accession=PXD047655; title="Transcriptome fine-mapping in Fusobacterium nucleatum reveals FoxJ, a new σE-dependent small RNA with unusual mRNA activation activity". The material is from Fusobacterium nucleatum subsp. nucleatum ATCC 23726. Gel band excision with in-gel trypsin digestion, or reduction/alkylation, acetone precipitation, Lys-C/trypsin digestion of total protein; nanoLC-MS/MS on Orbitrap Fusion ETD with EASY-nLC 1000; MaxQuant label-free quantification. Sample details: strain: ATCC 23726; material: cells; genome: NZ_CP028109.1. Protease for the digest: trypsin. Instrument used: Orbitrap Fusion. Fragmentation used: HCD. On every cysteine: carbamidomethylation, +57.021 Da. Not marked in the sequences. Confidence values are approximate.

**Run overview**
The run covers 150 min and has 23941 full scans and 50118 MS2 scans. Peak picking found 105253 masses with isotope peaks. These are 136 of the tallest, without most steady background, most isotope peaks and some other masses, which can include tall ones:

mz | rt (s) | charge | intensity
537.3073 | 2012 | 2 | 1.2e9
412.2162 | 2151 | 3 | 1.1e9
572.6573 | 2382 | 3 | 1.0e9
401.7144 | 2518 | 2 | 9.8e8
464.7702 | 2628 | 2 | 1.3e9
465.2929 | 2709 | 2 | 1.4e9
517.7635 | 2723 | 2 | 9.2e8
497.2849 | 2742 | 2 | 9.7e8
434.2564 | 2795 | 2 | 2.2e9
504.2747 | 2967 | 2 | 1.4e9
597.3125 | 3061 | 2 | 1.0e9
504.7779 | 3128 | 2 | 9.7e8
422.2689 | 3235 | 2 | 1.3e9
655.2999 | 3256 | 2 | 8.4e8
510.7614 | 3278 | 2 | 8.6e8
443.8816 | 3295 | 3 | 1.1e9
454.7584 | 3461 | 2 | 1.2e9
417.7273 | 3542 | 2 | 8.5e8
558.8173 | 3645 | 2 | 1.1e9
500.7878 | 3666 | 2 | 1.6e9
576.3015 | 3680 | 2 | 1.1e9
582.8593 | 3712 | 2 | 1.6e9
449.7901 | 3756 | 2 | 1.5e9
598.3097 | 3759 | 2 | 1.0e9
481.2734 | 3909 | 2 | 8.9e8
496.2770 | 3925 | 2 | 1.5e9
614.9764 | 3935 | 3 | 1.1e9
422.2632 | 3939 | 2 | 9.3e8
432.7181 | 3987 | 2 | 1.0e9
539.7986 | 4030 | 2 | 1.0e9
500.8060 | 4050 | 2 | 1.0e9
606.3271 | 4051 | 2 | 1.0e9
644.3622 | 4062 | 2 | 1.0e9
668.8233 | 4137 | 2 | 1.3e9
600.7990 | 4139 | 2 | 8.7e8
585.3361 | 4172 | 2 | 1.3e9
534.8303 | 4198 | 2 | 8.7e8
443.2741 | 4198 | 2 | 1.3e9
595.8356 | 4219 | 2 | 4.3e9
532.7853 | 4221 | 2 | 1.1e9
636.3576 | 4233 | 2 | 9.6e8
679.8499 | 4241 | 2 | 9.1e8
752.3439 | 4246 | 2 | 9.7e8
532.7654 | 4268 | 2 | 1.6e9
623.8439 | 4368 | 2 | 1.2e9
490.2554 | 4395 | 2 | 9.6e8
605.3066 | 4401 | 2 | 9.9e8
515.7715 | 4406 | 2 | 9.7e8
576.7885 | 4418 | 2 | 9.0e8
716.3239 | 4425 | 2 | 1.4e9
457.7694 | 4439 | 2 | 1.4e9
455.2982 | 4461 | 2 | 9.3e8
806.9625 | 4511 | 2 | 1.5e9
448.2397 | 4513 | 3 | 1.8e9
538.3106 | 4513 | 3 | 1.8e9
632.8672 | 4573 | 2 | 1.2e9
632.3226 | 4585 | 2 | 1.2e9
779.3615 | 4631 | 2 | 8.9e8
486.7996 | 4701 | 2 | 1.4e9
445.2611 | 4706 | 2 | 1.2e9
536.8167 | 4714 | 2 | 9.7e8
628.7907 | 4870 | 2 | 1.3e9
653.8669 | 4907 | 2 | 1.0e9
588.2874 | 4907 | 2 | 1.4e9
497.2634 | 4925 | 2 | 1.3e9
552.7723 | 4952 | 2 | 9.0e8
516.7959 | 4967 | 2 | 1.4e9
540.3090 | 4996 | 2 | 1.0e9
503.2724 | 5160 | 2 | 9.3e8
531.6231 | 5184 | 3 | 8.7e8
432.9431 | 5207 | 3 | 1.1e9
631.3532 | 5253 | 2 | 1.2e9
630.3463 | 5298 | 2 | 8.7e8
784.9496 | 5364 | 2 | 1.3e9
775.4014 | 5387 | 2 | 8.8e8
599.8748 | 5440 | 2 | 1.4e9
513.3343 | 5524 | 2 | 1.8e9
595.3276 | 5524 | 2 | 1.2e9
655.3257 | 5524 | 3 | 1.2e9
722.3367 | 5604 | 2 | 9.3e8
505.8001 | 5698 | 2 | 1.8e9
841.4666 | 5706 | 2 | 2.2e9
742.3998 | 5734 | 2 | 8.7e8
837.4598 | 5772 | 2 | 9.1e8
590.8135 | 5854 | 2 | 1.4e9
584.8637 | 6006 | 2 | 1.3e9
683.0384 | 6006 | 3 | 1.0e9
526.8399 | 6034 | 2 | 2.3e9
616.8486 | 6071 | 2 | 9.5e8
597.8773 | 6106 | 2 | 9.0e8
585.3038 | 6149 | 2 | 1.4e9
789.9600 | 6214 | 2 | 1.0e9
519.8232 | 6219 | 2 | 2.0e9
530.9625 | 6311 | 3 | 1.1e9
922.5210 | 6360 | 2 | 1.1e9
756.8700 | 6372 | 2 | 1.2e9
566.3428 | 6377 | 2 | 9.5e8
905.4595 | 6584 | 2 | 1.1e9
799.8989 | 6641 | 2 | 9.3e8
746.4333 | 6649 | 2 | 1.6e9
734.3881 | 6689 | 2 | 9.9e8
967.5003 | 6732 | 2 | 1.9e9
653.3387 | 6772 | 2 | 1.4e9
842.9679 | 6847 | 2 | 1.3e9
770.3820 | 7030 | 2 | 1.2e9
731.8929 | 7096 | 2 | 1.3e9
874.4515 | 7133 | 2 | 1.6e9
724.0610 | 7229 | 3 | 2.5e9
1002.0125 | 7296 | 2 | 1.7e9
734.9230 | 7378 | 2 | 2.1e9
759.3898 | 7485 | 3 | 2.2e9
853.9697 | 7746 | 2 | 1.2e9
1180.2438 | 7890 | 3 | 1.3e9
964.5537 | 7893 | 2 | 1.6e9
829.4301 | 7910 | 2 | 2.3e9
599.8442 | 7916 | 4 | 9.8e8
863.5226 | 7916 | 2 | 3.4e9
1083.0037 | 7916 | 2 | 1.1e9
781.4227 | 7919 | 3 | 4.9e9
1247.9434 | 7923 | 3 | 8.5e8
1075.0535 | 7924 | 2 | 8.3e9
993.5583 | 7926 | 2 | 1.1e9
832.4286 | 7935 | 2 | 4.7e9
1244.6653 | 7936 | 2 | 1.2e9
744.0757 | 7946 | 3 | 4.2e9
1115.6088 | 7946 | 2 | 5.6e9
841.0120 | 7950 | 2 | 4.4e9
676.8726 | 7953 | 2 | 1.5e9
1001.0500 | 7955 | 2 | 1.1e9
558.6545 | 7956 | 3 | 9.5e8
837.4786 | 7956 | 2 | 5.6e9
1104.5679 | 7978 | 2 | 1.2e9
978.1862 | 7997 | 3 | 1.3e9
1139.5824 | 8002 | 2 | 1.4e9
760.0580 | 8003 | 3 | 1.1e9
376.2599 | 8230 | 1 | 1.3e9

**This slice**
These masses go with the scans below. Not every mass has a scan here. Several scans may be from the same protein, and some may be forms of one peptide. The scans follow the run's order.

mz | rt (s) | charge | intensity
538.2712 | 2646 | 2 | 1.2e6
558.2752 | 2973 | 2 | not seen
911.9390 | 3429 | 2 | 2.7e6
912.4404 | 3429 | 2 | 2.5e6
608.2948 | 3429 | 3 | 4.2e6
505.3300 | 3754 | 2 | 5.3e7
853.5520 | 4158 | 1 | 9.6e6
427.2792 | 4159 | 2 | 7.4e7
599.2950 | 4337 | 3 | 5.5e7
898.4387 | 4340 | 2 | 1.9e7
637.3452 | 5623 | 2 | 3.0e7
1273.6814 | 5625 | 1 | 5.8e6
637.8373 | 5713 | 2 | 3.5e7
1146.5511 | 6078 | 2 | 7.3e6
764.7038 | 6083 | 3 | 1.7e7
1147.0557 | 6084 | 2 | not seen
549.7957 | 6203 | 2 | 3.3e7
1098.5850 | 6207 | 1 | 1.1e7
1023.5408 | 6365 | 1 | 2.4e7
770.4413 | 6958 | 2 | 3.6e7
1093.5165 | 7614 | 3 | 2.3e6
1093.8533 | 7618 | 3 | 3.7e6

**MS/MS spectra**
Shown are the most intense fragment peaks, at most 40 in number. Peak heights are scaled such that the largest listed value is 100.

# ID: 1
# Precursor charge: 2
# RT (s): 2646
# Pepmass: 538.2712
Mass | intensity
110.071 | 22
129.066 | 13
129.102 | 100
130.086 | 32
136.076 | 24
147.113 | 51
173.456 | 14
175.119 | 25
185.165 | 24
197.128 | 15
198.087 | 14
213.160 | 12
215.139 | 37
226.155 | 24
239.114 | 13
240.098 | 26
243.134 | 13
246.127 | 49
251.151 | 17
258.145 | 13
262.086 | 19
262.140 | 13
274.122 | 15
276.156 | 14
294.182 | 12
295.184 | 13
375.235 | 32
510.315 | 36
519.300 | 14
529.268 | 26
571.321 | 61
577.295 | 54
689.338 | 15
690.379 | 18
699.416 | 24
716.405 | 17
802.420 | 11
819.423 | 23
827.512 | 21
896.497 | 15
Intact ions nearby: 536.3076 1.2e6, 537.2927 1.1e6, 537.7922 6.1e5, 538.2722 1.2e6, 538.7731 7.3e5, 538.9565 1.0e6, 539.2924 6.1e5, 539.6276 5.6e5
Peak assignments: y1 = 175.119; b2-H2O = 239.114; b2-NH3 = 240.098; y3 = 375.235; prec-H2O²⁺ = 529.268; y5 = 577.295; y6 = 690.379; y7 = 819.423
Leading candidate: QQEISDISR [99%]

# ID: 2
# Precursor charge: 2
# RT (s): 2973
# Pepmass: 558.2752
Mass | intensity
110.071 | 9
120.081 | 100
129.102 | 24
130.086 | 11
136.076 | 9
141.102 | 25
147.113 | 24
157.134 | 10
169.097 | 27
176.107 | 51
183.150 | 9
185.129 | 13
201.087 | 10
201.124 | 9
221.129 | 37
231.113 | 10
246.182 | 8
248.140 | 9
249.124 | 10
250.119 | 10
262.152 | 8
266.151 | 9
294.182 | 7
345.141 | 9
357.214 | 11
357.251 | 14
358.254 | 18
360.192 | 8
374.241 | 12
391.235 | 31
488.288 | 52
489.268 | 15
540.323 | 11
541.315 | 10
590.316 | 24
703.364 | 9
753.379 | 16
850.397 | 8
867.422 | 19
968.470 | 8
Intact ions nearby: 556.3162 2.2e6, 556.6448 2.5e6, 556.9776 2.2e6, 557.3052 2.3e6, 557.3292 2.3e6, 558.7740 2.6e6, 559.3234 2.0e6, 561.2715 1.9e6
Peak assignments: imm. F = 120.081; y1-H2O = 129.102; y1-NH3 = 130.086; imm. Y = 136.076; y1 = 147.113; a2 = 221.129; b2-H2O = 231.113; y2 = 246.182; b2 = 249.124; int(TDQ) = 345.141; y3-NH3 = 357.214; y3 = 374.241; y4 = 489.268; y5 = 590.316; y6 = 753.379; y7-NH3 = 850.397; y7 = 867.422; y8 = 968.470
Leading candidate: FTNYTDQVK [99%]

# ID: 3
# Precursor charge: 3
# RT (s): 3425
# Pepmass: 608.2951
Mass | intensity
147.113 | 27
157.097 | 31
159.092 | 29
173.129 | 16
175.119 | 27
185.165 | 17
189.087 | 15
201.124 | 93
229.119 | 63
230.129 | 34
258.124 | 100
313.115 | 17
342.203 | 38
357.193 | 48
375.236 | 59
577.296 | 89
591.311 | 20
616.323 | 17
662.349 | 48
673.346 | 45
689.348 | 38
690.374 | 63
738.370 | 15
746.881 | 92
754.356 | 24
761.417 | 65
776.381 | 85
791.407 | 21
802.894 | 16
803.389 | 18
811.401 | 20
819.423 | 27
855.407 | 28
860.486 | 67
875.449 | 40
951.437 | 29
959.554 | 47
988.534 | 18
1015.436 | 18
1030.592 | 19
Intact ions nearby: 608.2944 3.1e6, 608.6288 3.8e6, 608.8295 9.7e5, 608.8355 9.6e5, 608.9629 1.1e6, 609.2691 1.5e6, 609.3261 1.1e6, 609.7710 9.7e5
Compared with scan 1, this peptide measures about 747.34 Da heavier. The peaks in common include that scan's y1, y3, y5, y6 and y7.
Peak assignments: y1 = 175.119; b4-H2O = 313.115; y3 = 375.236; y5 = 577.296; y10²⁺ = 616.323; y11²⁺ = 673.346; y6 = 690.374; y12-NH3²⁺ = 738.370; y12²⁺ = 746.881; y13-NH3²⁺ = 802.894; y13-NH3²⁺ isotope = 803.389; y13²⁺ = 811.401; y7 = 819.423
Leading candidate: GGSEFNRQQEISDISR [99%]
Apparently also in the isolation window: WAVVVASDNKK, 2+, precursor 608.84. Ions: y1 = 147.113; b2 = 258.124; b3 = 357.193; y5 = 591.311; y6 = 662.349; y7 = 761.417; y8 = 860.486; y9 = 959.554; y10 = 1030.592

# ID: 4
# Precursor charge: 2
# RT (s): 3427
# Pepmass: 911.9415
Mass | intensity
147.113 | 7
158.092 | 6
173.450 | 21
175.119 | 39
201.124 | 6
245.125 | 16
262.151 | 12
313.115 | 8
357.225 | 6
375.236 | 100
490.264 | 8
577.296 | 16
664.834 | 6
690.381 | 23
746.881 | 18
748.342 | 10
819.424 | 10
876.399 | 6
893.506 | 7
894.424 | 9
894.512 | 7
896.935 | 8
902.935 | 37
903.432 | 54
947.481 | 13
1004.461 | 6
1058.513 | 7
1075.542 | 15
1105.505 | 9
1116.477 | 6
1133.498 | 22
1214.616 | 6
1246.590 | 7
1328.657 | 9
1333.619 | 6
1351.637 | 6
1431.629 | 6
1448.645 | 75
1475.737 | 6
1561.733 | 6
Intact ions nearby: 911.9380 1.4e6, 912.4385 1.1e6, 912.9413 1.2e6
Same neutral mass as scan 3, in a different charge state and at about the same time. Recurring here: that scan's y1, y3, y5, y6, y7 and y12²⁺.
Peak assignments: y1-NH3 = 158.092; y1 = 175.119; int(IS) = 201.124; y2-NH3 = 245.125; y2 = 262.151; b4-H2O = 313.115; y3-H2O = 357.225; y3 = 375.236; y4 = 490.264; y5 = 577.296; y11-NH3²⁺ = 664.834; y6 = 690.381; y12²⁺ = 746.881; b7 = 748.342; y7 = 819.424; b8 = 876.399; prec-H2O²⁺ = 902.935; prec-NH3²⁺ = 903.432; y8 = 947.481; b9 = 1004.461; y9-NH3 = 1058.513; y9 = 1075.542; a10 = 1105.505; b10-NH3 = 1116.477; b10 = 1133.498; y10-NH3 = 1214.616; b11 = 1246.590; y11-NH3 = 1328.657; b12 = 1333.619; b13-NH3 = 1431.629; b13 = 1448.645; y12-NH3 = 1475.737; b14 = 1561.733
Leading candidate: GGSEFNRQQEISDISR [99%]

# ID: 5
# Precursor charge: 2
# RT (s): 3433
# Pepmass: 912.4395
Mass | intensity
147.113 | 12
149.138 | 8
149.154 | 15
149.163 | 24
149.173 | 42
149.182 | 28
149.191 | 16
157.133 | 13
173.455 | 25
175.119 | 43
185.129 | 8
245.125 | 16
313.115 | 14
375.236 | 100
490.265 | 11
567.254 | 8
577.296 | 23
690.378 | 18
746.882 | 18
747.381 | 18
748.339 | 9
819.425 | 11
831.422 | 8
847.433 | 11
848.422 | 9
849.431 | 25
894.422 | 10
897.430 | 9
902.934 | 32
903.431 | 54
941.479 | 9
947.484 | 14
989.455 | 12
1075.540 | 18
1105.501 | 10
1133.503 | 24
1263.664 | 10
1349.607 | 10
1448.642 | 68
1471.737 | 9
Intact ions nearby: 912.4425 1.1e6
Peak assignments: y1 = 175.119; y2-NH3 = 245.125; b4-H2O = 313.115; y3 = 375.236; y4 = 490.265; b10²⁺ = 567.254; y5 = 577.296; y6 = 690.378; y12²⁺ = 746.882; y12²⁺ isotope = 747.381; b7 = 748.339; y7 = 819.425; prec-H2O²⁺ = 902.934; prec-NH3²⁺ = 903.431; y8 = 947.484; y9 = 1075.540; a10 = 1105.501; b10 = 1133.503; b13 = 1448.642
Leading candidate: GGSEFNRQQEISDISR as its M+1 isotope [99%]

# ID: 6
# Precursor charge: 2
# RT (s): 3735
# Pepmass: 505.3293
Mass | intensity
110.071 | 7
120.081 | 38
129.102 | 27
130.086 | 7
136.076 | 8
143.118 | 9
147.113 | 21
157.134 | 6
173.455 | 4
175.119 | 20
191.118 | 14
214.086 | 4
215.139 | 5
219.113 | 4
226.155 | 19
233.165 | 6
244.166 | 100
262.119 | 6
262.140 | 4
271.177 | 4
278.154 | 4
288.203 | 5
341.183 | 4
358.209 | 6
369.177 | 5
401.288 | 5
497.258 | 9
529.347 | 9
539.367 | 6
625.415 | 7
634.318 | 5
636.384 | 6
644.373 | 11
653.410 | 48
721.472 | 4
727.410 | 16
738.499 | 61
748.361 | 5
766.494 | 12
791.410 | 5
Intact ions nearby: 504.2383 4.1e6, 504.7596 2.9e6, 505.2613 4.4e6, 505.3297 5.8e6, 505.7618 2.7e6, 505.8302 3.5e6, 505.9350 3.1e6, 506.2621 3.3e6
Peak assignments: y1-H2O = 129.102; y1-NH3 = 130.086; y1 = 147.113; y2-H2O = 226.155; b4-NH3²⁺ = 233.165; y2 = 244.166; b5 = 539.367; a6 = 625.415; b6-NH3 = 636.384; b6 = 653.410; a7 = 738.499; b7 = 766.494
Leading candidate: RLVIGNIPK [98%]

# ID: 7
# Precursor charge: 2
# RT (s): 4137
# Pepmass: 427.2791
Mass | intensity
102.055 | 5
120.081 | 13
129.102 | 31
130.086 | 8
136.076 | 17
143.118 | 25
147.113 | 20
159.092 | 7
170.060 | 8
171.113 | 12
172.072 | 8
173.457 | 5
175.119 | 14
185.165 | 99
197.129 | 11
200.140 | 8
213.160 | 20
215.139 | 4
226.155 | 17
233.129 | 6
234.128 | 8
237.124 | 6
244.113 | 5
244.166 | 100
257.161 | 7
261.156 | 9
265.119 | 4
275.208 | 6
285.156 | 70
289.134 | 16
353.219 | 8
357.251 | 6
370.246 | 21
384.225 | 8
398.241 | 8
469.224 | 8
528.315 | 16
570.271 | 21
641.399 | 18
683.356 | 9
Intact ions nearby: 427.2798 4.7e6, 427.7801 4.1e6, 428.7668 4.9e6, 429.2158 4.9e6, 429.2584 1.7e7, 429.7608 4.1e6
Peak assignments: y1-H2O = 129.102; y1-NH3 = 130.086; int(IG-CO) = 143.118; y1 = 147.113; int(IG) = 171.113; int(GN) = 172.072; a2 = 185.165; b2 = 213.160; y2-H2O = 226.155; y2 = 244.166; int(IGN) = 285.156; y3 = 357.251; int(VIGN) = 384.225; int(IGNI) = 398.241; y5 = 528.315; y6 = 641.399
Leading candidate: LVIGNIPK [99%]

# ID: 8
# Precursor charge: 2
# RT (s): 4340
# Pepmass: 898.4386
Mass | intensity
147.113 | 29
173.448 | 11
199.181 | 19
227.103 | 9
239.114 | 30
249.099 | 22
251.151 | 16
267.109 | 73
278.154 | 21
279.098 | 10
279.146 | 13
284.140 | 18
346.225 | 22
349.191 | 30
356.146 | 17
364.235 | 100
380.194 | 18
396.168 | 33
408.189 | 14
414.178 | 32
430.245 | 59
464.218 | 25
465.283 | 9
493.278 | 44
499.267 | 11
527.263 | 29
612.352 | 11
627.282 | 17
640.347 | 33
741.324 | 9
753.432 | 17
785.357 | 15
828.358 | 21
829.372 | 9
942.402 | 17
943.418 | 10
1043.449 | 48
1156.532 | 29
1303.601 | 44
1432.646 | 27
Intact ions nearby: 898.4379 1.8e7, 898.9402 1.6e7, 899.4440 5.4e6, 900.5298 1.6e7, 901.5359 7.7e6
Peak assignments: y1 = 147.113; a2 = 199.181; int(HE-CO) = 239.114; int(HE-H2O) = 249.099; int(IH) = 251.151; int(HE) = 267.109; y2 = 278.154; int(YD) = 279.098; b3-H2O = 346.225; y3 = 349.191; b3 = 364.235; int(IHE) = 380.194; int(HEF-H2O) = 396.168; int(HEF) = 414.178; y4 = 464.218; a4 = 465.283; b4 = 493.278; int(IHEF) = 527.263; a5 = 612.352; y5 = 627.282; b5 = 640.347; y6 = 741.324; b6 = 753.432; y13²⁺ = 785.357; y7 = 828.358; y8 = 942.402; y9 = 1043.449; y10 = 1156.532; y11 = 1303.601; y12 = 1432.646
Leading candidate: IIHEFITNSNYDAMK [99%]

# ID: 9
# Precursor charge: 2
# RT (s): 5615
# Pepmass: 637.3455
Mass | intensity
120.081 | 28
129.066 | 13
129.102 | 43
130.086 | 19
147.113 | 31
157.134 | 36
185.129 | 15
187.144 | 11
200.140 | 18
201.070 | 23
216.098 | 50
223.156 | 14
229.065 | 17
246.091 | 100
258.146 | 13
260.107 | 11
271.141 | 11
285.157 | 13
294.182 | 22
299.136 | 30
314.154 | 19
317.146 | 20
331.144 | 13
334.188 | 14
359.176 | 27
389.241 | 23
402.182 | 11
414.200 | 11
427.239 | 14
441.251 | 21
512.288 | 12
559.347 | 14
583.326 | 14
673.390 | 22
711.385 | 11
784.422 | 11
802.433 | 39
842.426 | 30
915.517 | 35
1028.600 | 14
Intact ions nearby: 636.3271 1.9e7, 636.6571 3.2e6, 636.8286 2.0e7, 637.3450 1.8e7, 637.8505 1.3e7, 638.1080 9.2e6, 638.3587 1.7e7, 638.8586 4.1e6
Peak assignments: y1-H2O = 129.102; y1-NH3 = 130.086; y1 = 147.113; b2-NH3 = 229.065; b2 = 246.091; y2-H2O = 258.146; int(NGL) = 285.157; b3 = 359.176; y3 = 389.241; int(LENG) = 414.200; y5 = 559.347; y6 = 673.390; y7-H2O = 784.422; y7 = 802.433; y8 = 915.517; y9 = 1028.600
Leading candidate: MNLLENGLLEK [99%]

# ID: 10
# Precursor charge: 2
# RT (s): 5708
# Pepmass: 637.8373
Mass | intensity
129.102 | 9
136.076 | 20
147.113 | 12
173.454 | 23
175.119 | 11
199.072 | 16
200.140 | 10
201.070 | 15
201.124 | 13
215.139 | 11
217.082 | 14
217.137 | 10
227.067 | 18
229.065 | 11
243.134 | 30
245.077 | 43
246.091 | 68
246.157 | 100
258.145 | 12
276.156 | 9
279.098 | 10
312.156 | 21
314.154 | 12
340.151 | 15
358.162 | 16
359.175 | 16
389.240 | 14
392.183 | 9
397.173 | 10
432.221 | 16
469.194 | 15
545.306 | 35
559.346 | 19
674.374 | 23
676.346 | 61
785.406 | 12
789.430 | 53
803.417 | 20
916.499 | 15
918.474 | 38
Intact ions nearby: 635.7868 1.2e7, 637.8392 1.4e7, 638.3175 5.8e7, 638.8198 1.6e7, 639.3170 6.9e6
Relative to scan 9, this peptide measures about 0.98 Da heavier. Shared peaks include scan 9's b2, b3, y1, y3 and y5. Shifted by that mass: that scan's y6 to 674.374, y7 to 803.417, y8 to 916.499.
Peak assignments: y1-H2O = 129.102; y1 = 147.113; b2-NH3 = 229.065; b2 = 246.091; y2-H2O = 258.145; y2 = 276.156; int(LEN[Deamidated]-H2O) = 340.151; int(LEN[Deamidated]) = 358.162; b3 = 359.175; y3 = 389.240; y5 = 559.346; y6 = 674.374; y7-H2O = 785.406; y7 = 803.417; y8 = 916.499
Leading candidate: MNLLEN[Deamidated]GLLEK [99%]

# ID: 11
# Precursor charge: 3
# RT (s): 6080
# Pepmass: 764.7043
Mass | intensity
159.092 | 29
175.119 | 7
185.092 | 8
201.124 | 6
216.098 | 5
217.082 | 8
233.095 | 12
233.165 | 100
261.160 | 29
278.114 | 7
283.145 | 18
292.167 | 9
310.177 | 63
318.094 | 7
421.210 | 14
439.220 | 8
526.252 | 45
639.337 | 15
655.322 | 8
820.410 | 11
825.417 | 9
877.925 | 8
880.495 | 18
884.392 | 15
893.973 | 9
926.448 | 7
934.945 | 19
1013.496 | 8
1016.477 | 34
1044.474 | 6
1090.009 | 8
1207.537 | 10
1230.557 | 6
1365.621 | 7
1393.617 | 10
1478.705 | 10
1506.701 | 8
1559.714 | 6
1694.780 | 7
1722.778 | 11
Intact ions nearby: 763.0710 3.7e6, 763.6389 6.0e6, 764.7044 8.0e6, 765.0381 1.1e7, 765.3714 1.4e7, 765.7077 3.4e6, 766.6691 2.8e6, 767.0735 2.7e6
Peak assignments: imm. W = 159.092; int(IS) = 201.124; int(SE) = 217.082; a2 = 233.165; b2 = 261.160; int(YN) = 278.114; y2-H2O = 292.167; y2 = 310.177; y3-H2O = 421.210; y3 = 439.220; y4 = 526.252; y5 = 639.337; y13²⁺ = 820.410; y6 = 825.417; y14²⁺ = 877.925; y15²⁺ = 934.945; y8 = 1013.496; y16²⁺ = 1016.477; y17²⁺ = 1090.009
Leading candidate: LFYNDQNDRISTWISEYK [99%]

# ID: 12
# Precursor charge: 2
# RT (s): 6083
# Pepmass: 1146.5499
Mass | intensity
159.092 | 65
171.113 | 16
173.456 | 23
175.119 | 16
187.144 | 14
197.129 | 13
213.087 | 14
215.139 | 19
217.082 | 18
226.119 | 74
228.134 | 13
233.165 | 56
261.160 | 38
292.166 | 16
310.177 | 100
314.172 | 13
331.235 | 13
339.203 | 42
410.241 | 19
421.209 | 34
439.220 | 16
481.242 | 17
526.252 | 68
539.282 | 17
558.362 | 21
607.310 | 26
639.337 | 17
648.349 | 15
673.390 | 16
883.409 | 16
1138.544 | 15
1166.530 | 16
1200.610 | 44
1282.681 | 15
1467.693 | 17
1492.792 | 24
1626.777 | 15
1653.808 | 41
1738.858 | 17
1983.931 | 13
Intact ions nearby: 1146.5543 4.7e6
Same neutral mass as scan 11, at another charge and at about the same time. The peaks in common include scan 11's b2, y2, y3, y4 and y5.
Peak assignments: imm. W = 159.092; int(SE) = 217.082; a2 = 233.165; b2 = 261.160; y2-H2O = 292.166; y2 = 310.177; y3-H2O = 421.209; y3 = 439.220; y4 = 526.252; y5 = 639.337; b9 = 1166.530; y10 = 1282.681; b12 = 1467.693
Leading candidate: LFYNDQNDRISTWISEYK [90%]

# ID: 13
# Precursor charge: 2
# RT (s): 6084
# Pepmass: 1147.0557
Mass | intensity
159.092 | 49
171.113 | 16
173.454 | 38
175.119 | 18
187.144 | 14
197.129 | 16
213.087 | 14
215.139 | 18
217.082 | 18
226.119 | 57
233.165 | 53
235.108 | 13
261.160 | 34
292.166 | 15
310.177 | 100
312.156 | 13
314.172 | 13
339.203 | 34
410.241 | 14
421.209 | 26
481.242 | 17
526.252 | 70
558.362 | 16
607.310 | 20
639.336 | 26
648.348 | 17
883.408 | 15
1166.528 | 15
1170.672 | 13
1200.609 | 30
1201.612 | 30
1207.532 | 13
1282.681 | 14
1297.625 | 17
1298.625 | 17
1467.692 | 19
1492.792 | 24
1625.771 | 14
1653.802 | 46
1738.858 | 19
Peak assignments: imm. W = 159.092; a2 = 233.165; b2 = 261.160; y2-H2O = 292.166; y2 = 310.177; y3-H2O = 421.209; y4 = 526.252; y5 = 639.336; b9 = 1166.528; y10 = 1282.681; b12 = 1467.692
Leading candidate: LFYNDQNDRISTWISEYK as its M+1 isotope [90%]

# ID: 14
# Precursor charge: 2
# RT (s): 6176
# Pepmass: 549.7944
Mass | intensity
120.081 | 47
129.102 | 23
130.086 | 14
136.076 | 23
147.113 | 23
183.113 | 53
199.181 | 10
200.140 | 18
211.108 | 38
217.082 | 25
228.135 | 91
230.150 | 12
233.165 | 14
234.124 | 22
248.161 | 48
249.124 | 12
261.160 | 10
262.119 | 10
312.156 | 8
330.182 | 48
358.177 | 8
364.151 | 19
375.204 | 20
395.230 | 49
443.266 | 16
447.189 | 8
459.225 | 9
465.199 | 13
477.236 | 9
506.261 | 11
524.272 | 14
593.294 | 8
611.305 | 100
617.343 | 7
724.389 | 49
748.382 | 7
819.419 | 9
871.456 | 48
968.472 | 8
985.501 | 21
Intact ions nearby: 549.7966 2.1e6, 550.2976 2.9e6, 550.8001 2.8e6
Peak assignments: imm. F = 120.081; y1-H2O = 129.102; y1-NH3 = 130.086; y1 = 147.113; a2 = 200.140; b2-NH3 = 211.108; int(SE) = 217.082; b2 = 228.135; y2-H2O = 230.150; int(FL-CO) = 233.165; int(NF-CO) = 234.124; y2 = 248.161; int(FT) = 249.124; int(FL) = 261.160; int(NF) = 262.119; b3-NH3 = 358.177; int(SEF) = 364.151; b3 = 375.204; y3 = 395.230; int(SEFT) = 465.199; int(FLSE) = 477.236; y4-H2O = 506.261; y4 = 524.272; y5-H2O = 593.294; y5 = 611.305; y6 = 724.389; y7 = 871.456; y8-NH3 = 968.472; y8 = 985.501
Leading candidate: LNFLSEFTK [99%]

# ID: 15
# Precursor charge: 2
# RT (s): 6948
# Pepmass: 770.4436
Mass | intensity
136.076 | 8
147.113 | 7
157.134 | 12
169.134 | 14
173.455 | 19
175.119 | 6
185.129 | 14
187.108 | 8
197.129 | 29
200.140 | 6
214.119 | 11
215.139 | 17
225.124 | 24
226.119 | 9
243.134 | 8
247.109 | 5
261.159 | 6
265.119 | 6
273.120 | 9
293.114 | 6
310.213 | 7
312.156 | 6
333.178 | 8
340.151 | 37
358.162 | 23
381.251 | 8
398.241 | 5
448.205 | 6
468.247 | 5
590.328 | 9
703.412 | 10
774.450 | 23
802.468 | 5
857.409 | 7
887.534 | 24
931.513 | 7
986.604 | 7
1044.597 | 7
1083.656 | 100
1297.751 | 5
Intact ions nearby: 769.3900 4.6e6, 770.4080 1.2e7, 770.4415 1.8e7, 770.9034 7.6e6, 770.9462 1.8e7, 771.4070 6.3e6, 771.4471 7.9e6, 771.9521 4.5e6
Peak assignments: int(IA-CO) = 157.134; int(VP-CO) = 169.134; y1 = 175.119; int(IA) = 185.129; int(VP) = 197.129; a2 = 215.139; b2-H2O = 225.124; b2 = 243.134; int(PVI) = 310.213; int(DVP) = 312.156; b3-H2O = 340.151; b3 = 358.162; int(PVIA) = 381.251; y5 = 590.328; y6 = 703.412; y7 = 774.450; y8 = 887.534; y9 = 986.604; y10 = 1083.656; y12 = 1297.751
Leading candidate: ELDVPVIALSQLSR [99%]

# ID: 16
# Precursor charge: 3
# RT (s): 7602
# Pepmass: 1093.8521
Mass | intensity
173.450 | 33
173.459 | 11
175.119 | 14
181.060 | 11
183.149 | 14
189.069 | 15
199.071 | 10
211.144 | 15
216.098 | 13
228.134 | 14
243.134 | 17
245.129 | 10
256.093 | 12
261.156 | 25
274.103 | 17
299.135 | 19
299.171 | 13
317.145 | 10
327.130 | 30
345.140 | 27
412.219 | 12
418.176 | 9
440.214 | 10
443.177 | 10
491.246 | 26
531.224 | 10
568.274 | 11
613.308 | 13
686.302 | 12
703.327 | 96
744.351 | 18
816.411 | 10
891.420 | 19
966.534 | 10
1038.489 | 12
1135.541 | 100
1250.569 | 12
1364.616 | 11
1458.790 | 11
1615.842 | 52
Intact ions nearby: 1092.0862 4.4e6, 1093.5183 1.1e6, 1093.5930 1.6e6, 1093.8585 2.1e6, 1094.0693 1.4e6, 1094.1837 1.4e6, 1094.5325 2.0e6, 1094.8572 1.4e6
Peak assignments: b2-H2O = 199.071; int(SGA) = 216.098; b3-H2O = 256.093; y2 = 261.156; b3 = 274.103; a4 = 317.145; b4-H2O = 327.130; b4 = 345.140; b5-H2O = 440.214; int(PDTE) = 443.177; y4 = 491.246; y6-NH3 = 686.302; y6 = 703.327; y7 = 816.411
Leading candidate: ESGAIEQDADIVAFLYREEYYIPDTENK as its M+1 isotope [40%]

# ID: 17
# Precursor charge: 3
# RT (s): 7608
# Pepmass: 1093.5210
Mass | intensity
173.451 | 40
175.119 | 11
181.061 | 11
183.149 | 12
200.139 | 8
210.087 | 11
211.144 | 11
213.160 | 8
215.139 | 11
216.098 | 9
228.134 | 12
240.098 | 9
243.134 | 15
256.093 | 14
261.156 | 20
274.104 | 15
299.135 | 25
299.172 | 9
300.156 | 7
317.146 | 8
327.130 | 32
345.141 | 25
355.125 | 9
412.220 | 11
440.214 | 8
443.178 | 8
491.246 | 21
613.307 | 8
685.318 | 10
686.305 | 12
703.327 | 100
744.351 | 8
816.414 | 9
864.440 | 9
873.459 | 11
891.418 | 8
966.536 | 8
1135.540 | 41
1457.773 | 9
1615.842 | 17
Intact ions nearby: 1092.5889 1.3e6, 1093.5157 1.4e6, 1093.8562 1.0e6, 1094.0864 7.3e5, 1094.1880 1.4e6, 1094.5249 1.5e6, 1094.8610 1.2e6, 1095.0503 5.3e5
Peak assignments: int(IP-CO) = 183.149; int(IP) = 211.144; int(IV) = 213.160; int(IE-CO) = 215.139; int(SGA) = 216.098; int(IE) = 243.134; b3-H2O = 256.093; y2 = 261.156; b3 = 274.104; int(ADI) = 300.156; a4 = 317.146; b4-H2O = 327.130; b4 = 345.141; b5-H2O = 440.214; int(PDTE) = 443.178; y4 = 491.246; y6-H2O = 685.318; y6-NH3 = 686.305; y6 = 703.327; y7 = 816.414
Leading candidate: ESGAIEQDADIVAFLYREEYYIPDTENK [60%]

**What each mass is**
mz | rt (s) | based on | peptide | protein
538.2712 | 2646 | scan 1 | QQEISDISR | dnaB
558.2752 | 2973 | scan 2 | FTNYTDQVK | dnaB
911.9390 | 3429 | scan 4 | GGSEFNRQQEISDISR | dnaB
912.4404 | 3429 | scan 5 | GGSEFNRQQEISDISR as its M+1 isotope | dnaB
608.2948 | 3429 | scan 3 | GGSEFNRQQEISDISR | dnaB
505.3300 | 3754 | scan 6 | RLVIGNIPK | ParB/Sulfiredoxin domain-containing protein (D5RF06)
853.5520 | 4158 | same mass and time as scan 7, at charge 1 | LVIGNIPK | ParB/Sulfiredoxin domain-containing protein (D5RF06)
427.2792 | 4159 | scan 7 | LVIGNIPK | ParB/Sulfiredoxin domain-containing protein (D5RF06)
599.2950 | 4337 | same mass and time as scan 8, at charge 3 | IIHEFITNSNYDAMK | ParB/Sulfiredoxin domain-containing protein (D5RF06)
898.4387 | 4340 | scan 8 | IIHEFITNSNYDAMK | ParB/Sulfiredoxin domain-containing protein (D5RF06)
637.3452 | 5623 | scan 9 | MNLLENGLLEK | ParB/Sulfiredoxin domain-containing protein (D5RF06)
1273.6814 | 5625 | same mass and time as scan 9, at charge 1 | MNLLENGLLEK | ParB/Sulfiredoxin domain-containing protein (D5RF06)
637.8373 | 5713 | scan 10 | MNLLEN[Deamidated]GLLEK | ParB/Sulfiredoxin domain-containing protein (D5RF06)
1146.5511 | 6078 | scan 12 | LFYNDQNDRISTWISEYK | ParB/Sulfiredoxin domain-containing protein (D5RF06)
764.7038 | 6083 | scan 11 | LFYNDQNDRISTWISEYK | ParB/Sulfiredoxin domain-containing protein (D5RF06)
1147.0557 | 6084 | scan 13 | LFYNDQNDRISTWISEYK as its M+1 isotope | ParB/Sulfiredoxin domain-containing protein (D5RF06)
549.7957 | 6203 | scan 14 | LNFLSEFTK | dnaB
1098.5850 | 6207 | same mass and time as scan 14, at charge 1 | LNFLSEFTK | dnaB
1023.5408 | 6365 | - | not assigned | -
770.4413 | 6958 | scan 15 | ELDVPVIALSQLSR | dnaB
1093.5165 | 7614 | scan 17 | ESGAIEQDADIVAFLYREEYYIPDTENK (uncertain) | dnaB, if the peptide is right
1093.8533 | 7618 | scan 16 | ESGAIEQDADIVAFLYREEYYIPDTENK as its M+1 isotope (only a guess) | dnaB, if the peptide is right

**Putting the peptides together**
- Scans 1, 2, 3, 4, 5, 14 and 15: 5 peptides of Replicative DNA helicase (dnaB, D5RCV0). These scans cover residues 329-344, 352-365 and 429-446 of its 446 residues. Scans 16 and 17 may belong here too.
- Scans 6, 7, 8, 9, 10, 11, 12 and 13: 5 peptides of ParB/Sulfiredoxin domain-containing protein (HMPREF0397_1791, D5RF06). These scans cover residues 1-11, 21-29, 41-58 and 77-91 of its 405 residues.